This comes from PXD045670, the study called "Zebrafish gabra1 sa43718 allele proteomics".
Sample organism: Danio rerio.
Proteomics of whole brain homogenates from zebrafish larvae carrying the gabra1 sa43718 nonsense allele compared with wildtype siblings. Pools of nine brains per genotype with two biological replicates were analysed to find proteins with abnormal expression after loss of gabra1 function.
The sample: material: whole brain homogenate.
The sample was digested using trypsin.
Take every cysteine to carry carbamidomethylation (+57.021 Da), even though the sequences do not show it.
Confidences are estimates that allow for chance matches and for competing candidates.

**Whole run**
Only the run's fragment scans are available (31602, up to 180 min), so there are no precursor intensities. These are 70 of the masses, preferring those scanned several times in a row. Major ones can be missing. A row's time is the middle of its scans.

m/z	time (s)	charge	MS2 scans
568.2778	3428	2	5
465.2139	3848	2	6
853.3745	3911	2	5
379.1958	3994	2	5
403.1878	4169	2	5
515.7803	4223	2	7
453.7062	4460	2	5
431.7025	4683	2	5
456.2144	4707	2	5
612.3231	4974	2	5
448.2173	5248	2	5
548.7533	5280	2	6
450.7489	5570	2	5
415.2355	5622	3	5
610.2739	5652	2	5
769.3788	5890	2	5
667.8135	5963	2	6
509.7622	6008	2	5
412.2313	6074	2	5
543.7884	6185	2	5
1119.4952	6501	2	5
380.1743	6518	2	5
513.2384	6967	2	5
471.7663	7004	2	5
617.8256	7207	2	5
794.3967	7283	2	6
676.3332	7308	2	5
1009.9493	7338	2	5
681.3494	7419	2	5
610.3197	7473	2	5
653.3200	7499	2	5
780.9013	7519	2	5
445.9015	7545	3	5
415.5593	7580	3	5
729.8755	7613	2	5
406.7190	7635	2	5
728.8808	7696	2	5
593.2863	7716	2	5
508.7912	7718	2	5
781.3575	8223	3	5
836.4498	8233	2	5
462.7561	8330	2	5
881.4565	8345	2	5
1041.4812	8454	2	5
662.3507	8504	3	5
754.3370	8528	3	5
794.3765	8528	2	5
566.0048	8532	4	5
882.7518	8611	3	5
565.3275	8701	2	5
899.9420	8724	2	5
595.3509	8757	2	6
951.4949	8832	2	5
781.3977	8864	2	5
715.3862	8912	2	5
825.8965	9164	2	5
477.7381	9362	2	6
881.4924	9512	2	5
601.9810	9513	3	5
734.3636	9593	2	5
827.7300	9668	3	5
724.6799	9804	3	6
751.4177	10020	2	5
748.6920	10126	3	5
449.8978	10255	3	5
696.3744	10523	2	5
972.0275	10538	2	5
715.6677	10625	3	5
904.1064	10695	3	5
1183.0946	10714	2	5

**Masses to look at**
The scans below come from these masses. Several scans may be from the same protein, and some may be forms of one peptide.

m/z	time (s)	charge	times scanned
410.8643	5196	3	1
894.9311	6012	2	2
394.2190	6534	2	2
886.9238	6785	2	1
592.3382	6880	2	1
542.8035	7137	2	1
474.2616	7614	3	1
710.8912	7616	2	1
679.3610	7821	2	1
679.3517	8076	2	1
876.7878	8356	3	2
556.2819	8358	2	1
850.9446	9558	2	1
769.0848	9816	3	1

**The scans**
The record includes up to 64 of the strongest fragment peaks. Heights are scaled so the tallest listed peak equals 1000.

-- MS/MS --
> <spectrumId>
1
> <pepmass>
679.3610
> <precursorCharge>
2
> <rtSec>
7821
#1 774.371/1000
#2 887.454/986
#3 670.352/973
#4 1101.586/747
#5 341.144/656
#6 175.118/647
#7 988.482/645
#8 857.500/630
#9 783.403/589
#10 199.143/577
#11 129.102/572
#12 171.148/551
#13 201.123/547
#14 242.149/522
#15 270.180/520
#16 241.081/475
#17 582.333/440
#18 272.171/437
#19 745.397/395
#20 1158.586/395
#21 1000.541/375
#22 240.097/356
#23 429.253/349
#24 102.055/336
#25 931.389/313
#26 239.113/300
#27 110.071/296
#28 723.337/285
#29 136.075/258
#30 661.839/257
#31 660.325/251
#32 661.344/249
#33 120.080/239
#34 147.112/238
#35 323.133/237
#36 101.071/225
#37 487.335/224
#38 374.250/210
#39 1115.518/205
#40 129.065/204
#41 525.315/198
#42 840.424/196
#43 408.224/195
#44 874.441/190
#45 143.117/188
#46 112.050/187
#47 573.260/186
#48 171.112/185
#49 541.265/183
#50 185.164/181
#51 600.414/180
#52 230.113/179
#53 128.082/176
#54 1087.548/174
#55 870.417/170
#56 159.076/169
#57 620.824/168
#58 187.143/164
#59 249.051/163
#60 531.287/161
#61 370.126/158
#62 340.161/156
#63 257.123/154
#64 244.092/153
Assignment: QQTLLNEENLR
ID confidence: strong
Fragment matches: a1 (101.07), imm. E (102.06), y1 (175.12), b2-H2O (239.11), b2-NH3 (240.10), b2 (257.12), b3-H2O (340.16), b3-NH3 (341.14), y4 (531.29), y5 (660.33), p-H2O++ (670.35), y6 (774.37), y7 (887.45), y8 (1000.54), y9 (1101.59)
Probably co-isolated: VVAVNEYGPGVPR [z=2] - b2 (199.14), b3 (270.18), y2 (272.17), y5 (525.32), y6 (582.33), y7 (745.40), y8 (874.44), y9 (988.48), y10 (1087.55), y11 (1158.59)

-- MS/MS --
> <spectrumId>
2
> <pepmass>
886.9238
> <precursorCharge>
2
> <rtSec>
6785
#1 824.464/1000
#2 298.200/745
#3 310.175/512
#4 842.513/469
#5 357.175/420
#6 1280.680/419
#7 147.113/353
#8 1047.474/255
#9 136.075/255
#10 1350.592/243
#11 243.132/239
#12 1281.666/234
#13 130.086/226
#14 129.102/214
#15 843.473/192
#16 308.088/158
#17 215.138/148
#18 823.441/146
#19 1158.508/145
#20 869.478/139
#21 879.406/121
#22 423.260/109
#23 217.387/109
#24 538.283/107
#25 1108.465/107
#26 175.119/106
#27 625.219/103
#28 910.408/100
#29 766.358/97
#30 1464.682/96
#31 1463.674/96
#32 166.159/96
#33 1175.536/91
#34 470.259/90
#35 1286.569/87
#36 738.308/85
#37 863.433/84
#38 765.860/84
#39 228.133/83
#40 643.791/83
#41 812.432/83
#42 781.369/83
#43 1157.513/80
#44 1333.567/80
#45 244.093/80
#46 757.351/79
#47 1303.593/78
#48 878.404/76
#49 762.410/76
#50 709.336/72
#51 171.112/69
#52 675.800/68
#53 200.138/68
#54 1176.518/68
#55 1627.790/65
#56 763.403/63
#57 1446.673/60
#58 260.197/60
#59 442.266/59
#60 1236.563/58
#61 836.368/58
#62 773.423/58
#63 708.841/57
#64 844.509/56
Assignment: IENLQQHENEDIYK
ID confidence: very strong
Fragment matches: y1-H2O (129.10), y1-NH3 (130.09), imm. Y (136.08), y1 (147.11), int NL-CO (200.14), a2 (215.14), int NL (228.13), b2 (243.13), int EN (244.09), y2 (310.18), b3 (357.18), y3 (423.26), a4 (442.27), b4 (470.26), y4 (538.28), y10-NH3++ (643.79), b11++ (675.80), y11++ (708.84), y11++ iso1 (709.34), y12-NH3++ (757.35), y12++ (765.86), y12++ iso1 (766.36), y6 (781.37), b7 (863.43), p-NH3++ (878.40), y7 (910.41), y8 (1047.47), y9-H2O (1157.51), y9-NH3 (1158.51), y9 (1175.54), y10-NH3 (1286.57), y10 (1303.59), b11-NH3 (1333.57), b11 (1350.59), b12 (1463.67), b12 iso1 (1464.68)

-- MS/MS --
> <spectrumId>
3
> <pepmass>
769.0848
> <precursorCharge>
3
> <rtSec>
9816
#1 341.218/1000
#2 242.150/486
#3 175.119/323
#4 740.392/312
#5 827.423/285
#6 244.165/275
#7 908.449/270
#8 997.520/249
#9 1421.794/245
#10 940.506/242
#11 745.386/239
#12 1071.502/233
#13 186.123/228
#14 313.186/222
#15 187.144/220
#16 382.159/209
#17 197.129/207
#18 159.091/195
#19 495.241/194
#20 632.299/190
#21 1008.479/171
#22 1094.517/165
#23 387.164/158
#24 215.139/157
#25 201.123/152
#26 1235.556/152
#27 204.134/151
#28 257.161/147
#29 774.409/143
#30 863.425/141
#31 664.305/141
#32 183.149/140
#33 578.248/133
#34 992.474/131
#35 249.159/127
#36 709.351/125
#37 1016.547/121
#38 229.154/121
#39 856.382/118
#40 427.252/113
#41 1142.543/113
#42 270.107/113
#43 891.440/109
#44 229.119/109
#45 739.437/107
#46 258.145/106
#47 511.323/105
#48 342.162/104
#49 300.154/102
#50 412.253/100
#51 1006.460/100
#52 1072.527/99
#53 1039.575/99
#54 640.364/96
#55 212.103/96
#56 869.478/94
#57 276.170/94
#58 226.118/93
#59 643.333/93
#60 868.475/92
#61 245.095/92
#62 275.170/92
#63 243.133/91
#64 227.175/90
Assignment: LQSKPQDALEGVVLSPPLEER
ID confidence: strong
Fragment matches: y1 (175.12), b2 (242.15), y5 (643.33), y6 (740.39), y7 (827.42), y8 (940.51), y9 (1039.58)

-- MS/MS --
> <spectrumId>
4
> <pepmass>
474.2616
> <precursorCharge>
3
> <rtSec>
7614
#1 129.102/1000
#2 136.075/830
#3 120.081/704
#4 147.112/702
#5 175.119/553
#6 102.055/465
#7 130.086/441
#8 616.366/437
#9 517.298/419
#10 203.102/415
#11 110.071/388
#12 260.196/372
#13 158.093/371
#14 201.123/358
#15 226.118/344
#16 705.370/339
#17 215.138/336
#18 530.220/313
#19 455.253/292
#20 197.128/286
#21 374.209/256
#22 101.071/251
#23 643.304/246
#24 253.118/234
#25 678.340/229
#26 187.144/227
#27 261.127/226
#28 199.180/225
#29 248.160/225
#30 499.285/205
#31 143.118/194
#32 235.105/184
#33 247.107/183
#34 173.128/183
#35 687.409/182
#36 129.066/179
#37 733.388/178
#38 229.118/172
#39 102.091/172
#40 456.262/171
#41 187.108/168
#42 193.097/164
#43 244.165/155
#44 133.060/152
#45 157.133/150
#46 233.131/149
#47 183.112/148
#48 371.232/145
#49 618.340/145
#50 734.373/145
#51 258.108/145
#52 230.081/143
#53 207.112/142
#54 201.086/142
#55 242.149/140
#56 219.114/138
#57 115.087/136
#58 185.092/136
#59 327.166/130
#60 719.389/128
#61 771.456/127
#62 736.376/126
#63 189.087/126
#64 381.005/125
Assignment: IKEYEAAVEQLK
ID confidence: very strong
Fragment matches: imm. Q (101.07), imm. E (102.06), y1-H2O (129.10), y1-NH3 (130.09), imm. Y (136.08), y1 (147.11), int AAV (242.15), y2 (260.20), b3 (371.23), y4-H2O (499.29), y4 (517.30), y5 (616.37), y6 (687.41), b6 (734.37)

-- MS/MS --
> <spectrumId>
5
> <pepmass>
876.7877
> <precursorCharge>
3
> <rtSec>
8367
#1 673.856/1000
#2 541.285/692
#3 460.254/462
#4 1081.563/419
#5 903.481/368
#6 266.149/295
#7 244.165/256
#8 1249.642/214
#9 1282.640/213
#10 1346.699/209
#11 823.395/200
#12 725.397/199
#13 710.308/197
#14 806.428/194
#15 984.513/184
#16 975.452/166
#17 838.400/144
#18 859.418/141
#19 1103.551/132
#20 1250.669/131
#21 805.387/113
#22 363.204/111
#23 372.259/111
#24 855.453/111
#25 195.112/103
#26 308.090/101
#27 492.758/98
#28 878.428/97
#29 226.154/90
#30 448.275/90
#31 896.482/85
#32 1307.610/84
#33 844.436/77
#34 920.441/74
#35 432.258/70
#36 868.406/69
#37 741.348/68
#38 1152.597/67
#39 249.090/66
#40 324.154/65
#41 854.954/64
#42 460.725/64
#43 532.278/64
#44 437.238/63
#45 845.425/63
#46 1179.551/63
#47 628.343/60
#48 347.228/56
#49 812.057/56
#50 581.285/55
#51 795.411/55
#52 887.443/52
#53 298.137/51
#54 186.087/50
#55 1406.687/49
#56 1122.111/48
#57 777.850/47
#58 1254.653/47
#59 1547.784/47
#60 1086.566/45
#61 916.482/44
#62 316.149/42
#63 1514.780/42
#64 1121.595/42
Assignment: GQSGGPPELPPPPAPPAPPGGSGAADKPK
ID confidence: very strong
Fragment matches: b2 (186.09), int PP (195.11), y2-H2O (226.15), y2 (244.17), int PPA (266.15), int PPE (324.15), int PPPA (363.20), y3 (372.26), int PPEL (437.24), int PPPPA (460.25), y11++ (492.76), y12-H2O++ (532.28), y12++ (541.29), y15++ (673.86), b8 (710.31), b9-H2O (805.39), y18++ (806.43), b9 (823.40), y19++ (854.95), y19++ iso1 (855.45), y20++ (903.48), b10 (920.44), y11 (984.51), y12 (1081.56), y24++ (1121.60), y13 (1152.60), y14 (1249.64), a14 (1254.65), b14 (1282.64), y15 (1346.70), y17 (1514.78), b17 (1547.78)

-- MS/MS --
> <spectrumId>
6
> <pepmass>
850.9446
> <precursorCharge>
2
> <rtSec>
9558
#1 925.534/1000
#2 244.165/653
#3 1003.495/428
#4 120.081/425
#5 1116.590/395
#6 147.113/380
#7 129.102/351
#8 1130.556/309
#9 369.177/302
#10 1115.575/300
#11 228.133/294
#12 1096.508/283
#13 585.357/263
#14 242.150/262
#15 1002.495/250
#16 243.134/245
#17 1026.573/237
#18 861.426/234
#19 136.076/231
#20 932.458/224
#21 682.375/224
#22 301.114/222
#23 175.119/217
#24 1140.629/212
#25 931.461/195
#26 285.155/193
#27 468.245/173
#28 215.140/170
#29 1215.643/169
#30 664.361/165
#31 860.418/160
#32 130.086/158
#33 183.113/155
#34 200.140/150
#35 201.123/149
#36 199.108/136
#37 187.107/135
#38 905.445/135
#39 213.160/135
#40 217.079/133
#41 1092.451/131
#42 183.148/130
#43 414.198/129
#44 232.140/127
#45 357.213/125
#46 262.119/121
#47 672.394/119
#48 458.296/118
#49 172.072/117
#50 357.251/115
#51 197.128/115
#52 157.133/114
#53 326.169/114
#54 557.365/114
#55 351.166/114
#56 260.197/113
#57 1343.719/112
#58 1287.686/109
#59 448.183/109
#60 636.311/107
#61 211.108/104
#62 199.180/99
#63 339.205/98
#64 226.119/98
Assignment: INGEFNTPGVDVTLPK
ID confidence: very strong
Fragment matches: imm. F (120.08), y1-H2O (129.10), y1-NH3 (130.09), y1 (147.11), a2 (200.14), b2-NH3 (211.11), b2 (228.13), y2 (244.17), b3 (285.16), int NGE (301.11), y3 (357.25), int PGVD (369.18), b4 (414.20), int NGEF (448.18), y4 (458.30), int PGVDV (468.25), y5 (557.37), y6 (672.39), y9 (925.53), y10 (1026.57), y11 (1140.63), y12 (1287.69)
Probably co-isolated: ELLQVIAAGNVQEASR [z=2] - y1 (175.12), b2 (243.13), y8 (860.42), y9 (931.46), y10 (1002.50), y11 (1115.58)

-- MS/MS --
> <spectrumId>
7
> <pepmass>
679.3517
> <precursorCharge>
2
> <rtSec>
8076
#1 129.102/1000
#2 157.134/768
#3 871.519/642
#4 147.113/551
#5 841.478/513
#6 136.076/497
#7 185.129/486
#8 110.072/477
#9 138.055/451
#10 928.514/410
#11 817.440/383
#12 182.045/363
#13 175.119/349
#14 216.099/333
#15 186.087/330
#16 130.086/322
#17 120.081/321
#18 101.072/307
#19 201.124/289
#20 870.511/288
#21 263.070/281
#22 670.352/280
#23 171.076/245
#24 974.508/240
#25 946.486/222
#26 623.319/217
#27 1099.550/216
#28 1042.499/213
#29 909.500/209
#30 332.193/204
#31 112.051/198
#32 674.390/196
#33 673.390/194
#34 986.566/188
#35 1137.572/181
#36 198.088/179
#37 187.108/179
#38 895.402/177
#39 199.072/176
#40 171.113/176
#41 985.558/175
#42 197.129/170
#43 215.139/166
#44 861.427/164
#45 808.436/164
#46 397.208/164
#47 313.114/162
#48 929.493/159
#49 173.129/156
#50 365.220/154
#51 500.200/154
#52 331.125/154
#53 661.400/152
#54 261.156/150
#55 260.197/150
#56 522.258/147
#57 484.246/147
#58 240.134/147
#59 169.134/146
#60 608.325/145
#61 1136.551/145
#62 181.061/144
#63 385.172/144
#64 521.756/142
Assignment: QSDVSPDALIANK
ID confidence: very strong
Fragment matches: a1 (101.07), y1-H2O (129.10), y1-NH3 (130.09), y1 (147.11), b2-H2O (198.09), b2-NH3 (199.07), b2 (216.10), y2 (261.16), b3-H2O (313.11), b3 (331.13), y3 (332.19), int PDAL (397.21), b5-NH3 (500.20), p-H2O++ (670.35), y8 (841.48), y9 (928.51)

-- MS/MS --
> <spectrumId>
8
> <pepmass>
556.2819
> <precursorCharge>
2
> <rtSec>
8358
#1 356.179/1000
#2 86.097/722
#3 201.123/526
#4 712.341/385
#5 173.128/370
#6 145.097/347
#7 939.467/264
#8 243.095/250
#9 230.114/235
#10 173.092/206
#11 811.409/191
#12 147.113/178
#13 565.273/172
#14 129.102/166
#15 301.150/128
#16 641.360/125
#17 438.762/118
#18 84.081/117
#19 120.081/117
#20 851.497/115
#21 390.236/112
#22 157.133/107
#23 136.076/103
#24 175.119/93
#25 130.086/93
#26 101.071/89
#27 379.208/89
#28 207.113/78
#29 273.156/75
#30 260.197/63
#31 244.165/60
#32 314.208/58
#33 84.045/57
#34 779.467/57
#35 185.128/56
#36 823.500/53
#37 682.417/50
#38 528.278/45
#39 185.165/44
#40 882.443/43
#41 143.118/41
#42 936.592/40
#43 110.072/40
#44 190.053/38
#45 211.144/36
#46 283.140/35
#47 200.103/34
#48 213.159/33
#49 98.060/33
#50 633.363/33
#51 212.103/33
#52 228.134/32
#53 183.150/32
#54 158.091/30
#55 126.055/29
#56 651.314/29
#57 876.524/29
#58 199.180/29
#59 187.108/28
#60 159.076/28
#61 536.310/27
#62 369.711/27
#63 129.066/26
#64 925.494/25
Assignment: TAGAVFGEGFR
ID confidence: very strong
Fragment matches: imm. E-H2O (84.05), imm. F (120.08), a2 (145.10), y1-NH3 (158.09), b2 (173.09), y1 (175.12), int AGA (200.10), b3-H2O (212.10), int GAV (228.13), b3 (230.11), a4 (273.16), y5++ (283.14), b4 (301.15), y3 (379.21), y5 (565.27), y6 (712.34), y7 (811.41), y8 (882.44), y9 (939.47)

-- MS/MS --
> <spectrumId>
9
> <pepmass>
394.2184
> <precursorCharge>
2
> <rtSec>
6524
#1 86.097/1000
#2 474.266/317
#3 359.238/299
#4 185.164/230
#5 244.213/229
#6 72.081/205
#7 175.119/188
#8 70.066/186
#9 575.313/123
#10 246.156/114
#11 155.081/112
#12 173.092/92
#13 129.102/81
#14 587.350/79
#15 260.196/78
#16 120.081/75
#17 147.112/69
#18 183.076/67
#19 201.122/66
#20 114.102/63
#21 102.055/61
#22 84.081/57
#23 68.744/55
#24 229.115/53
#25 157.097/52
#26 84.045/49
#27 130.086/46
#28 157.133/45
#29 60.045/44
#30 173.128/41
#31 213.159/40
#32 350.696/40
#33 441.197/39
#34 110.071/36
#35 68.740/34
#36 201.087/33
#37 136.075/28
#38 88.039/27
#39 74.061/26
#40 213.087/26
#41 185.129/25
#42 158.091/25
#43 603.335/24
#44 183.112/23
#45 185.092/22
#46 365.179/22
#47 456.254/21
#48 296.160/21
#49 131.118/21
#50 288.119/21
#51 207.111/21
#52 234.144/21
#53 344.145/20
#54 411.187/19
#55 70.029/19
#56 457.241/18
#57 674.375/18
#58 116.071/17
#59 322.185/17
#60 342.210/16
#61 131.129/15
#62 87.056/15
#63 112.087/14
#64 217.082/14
Assignment: EALDLAR
ID confidence: very strong
Fragment matches: imm. E-H2O (84.05), imm. L/I (86.10), imm. D (88.04), a1 (102.06), imm. R-NH3 (112.09), int AL-CO (157.13), y1-NH3 (158.09), a2 (173.09), y1 (175.12), b2-H2O (183.08), int AL (185.13), b2 (201.09), y2 (246.16), b3-H2O (296.16), y3-NH3 (342.21), y3 (359.24), b4-H2O (411.19), y4-H2O (456.25), y4-NH3 (457.24), y4 (474.27), y5 (587.35)

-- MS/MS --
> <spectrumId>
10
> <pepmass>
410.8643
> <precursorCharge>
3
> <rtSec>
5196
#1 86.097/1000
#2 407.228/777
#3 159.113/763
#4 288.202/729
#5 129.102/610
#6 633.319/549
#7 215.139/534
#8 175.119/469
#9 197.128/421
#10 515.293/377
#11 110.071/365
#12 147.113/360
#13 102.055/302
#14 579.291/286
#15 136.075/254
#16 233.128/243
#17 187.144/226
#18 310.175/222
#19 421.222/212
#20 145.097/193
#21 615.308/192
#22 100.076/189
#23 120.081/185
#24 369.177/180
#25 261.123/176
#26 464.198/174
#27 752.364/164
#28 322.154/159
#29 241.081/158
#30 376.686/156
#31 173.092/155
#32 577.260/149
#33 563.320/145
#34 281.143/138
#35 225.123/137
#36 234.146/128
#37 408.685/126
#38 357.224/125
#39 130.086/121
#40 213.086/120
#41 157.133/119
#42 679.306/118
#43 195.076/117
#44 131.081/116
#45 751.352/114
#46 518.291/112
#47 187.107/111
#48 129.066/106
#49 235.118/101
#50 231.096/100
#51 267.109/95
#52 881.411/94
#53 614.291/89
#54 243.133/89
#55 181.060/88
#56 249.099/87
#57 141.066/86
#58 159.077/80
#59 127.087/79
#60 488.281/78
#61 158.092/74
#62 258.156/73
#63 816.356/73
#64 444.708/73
Assignment: ATIEHEM(ox)DLR
ID confidence: very strong
Fragment matches: imm. L/I (86.10), imm. E (102.06), imm. H (110.07), a2 (145.10), y1-NH3 (158.09), b2 (173.09), y1 (175.12), y2 (288.20), y6-CH4SO++ (376.69), y6++ (408.69), y7-H2O++ (464.20), y5-CH4SO (615.31), y5 (679.31), y6-CH4SO (752.36), y7-CH4SO (881.41)

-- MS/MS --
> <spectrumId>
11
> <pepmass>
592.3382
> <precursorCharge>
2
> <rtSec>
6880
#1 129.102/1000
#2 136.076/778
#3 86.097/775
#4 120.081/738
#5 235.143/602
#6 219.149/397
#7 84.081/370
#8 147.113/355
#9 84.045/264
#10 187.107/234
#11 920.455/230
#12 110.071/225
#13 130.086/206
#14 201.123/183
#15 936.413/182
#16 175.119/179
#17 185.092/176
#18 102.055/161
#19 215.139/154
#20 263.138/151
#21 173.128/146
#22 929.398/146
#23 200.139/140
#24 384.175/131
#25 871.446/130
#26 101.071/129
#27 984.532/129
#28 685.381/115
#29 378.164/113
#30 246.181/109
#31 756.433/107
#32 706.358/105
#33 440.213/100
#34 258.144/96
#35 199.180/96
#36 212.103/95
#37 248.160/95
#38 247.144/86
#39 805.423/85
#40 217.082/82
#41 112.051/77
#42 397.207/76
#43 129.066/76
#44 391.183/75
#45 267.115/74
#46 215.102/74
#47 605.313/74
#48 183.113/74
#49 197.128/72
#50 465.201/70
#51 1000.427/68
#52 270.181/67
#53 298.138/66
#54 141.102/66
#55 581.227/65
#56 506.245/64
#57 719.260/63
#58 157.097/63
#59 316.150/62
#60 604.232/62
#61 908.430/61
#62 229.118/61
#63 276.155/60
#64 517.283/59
Assignment: AKLDAPNLDVK
ID confidence: very strong
Fragment matches: imm. K-NH3 (84.08), imm. L/I (86.10), y1-H2O (129.10), y1-NH3 (130.09), y1 (147.11), b2-NH3 (183.11), b2 (200.14), y2 (246.18), y6 (685.38), y7 (756.43), y8 (871.45), y9 (984.53)
Probably co-isolated: YVDVTVEETK [z=2] - y2 (248.16), b2 (263.14), b3 (378.16), y4 (506.25), y5 (605.31), y6 (706.36), y7 (805.42), y8 (920.46)

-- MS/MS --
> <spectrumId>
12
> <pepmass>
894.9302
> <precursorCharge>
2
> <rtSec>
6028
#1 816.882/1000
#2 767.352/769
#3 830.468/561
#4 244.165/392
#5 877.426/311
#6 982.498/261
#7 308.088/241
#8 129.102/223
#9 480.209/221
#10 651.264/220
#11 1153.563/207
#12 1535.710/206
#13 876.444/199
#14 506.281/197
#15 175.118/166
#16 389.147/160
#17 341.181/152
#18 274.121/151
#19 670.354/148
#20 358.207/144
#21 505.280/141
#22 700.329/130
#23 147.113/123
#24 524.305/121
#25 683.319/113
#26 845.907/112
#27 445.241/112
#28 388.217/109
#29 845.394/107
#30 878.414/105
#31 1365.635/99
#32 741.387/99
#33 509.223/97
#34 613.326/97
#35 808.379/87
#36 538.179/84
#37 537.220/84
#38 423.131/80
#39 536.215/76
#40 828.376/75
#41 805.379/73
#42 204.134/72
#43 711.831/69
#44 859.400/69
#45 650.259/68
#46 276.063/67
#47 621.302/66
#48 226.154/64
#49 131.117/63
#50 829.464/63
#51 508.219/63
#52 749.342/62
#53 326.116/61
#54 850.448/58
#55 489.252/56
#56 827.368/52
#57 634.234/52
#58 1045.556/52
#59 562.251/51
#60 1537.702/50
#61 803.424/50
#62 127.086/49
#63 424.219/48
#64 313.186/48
Assignment: MDIYILTVM(ox)NPDGYK
ID confidence: weak
Runners-up: M(ox)YPVFYGESIEVNPK (very weak)
More than one sequence is compatible with the scan.
Fragment matches (best match): y1-H2O (129.10), y1 (147.11), y5-NH3 (562.25), b7 (850.45), y10 (1153.56)

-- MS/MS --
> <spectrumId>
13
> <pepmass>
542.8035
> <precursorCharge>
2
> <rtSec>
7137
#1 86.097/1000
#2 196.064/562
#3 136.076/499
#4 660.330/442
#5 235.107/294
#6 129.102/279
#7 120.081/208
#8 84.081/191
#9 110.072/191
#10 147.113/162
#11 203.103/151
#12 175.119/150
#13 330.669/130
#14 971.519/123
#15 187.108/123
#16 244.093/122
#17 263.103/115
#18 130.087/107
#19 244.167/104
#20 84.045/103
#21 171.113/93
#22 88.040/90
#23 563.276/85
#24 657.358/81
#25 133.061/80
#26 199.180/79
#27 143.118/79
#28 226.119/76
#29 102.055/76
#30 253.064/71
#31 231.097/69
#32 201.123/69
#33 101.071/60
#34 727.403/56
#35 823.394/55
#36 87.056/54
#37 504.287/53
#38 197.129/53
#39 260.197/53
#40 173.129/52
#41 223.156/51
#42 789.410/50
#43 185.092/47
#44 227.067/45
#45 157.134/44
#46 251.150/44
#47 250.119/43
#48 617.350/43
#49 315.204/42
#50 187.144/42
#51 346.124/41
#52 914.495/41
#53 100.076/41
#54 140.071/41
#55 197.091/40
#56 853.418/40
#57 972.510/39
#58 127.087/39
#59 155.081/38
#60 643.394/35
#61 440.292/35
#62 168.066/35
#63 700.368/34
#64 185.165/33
Assignment: IGGDVNLTAPK
ID confidence: very strong
Fragment matches: imm. K-NH3 (84.08), imm. L/I (86.10), imm. N (87.06), imm. D (88.04), y1-H2O (129.10), y1-NH3 (130.09), a2 (143.12), y1 (147.11), b2 (171.11), y2 (244.17), y3 (315.20), y9 (914.50), y10 (971.52)

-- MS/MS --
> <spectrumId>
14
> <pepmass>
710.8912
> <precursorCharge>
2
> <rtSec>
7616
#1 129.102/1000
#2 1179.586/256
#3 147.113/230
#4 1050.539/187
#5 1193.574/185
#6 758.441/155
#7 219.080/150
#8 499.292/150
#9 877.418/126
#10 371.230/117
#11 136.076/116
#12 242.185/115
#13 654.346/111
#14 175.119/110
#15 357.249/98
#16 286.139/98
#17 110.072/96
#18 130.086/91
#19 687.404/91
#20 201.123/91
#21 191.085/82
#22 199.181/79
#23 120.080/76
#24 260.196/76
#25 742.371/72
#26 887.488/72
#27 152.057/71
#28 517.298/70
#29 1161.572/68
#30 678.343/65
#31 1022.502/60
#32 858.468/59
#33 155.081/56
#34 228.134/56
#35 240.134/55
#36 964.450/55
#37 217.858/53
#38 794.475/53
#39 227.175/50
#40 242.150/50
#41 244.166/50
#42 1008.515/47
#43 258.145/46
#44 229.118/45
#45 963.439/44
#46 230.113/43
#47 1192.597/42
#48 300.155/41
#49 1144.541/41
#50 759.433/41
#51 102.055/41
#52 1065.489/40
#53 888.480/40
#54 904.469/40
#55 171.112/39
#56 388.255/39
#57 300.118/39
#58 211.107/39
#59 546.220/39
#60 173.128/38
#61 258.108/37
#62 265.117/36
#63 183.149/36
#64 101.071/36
The same neutral mass as scan 4, in a different charge state and at about the same time. Recurring here: scan 4's b3, y1, y2, y4 and y6.
Assignment: IKEYEAAVEQLK
ID confidence: very strong
Fragment matches: imm. Q (101.07), imm. E (102.06), y1-H2O (129.10), y1-NH3 (130.09), imm. Y (136.08), y1 (147.11), int AAV (242.15), b2 (242.19), y2 (260.20), int AVE (300.16), b3 (371.23), y3 (388.26), y4-H2O (499.29), y4 (517.30), y11++ (654.35), y6 (687.40), y7 (758.44), y8 (887.49), b8 (904.47), y9 (1050.54), b10-NH3 (1144.54), b10 (1161.57), y10 (1179.59)

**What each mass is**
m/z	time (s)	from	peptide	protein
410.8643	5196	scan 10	ATIEHEM(ox)DLR	atad3
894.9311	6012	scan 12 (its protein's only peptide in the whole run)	MDIYILTVM(ox)NPDGYK (only a guess)	cpb2, if the peptide is right (rests on one peptide)
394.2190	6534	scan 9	EALDLAR	atad3
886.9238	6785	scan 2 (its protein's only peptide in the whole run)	IENLQQHENEDIYK	kpna3 (rests on one peptide)
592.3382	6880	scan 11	AKLDAPNLDVK	si:ch211-125o16.4
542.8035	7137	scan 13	IGGDVNLTAPK	si:ch211-125o16.4
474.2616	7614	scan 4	IKEYEAAVEQLK	atad3
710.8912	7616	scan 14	IKEYEAAVEQLK	atad3
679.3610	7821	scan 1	QQTLLNEENLR	atad3
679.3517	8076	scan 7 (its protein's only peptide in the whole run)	QSDVSPDALIANK	rbbp6 (rests on one peptide)
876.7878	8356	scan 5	GQSGGPPELPPPPAPPAPPGGSGAADKPK	atad3
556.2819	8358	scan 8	TAGAVFGEGFR	atad3
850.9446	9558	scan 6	INGEFNTPGVDVTLPK	si:ch211-125o16.4
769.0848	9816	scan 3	LQSKPQDALEGVVLSPPLEER	atad3

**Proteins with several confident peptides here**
- Scans 1, 3, 4, 5, 8, 9, 10 and 14: 7 peptides of ATPase family AAA domain containing 3 (atad3, Q6NZU8). These scans cover residues 10-38, 67-73, 87-98, 141-151, 166-175, 222-232 and 301-321 of its 621 residues.
- Scans 6, 11 and 13: 3 peptides of Neuroblast differentiation-associated protein AHNAK (si:ch211-125o16.4, A0A8M2B557). These scans cover residues 183-193, 210-225 and 424-434 of its 1594 residues.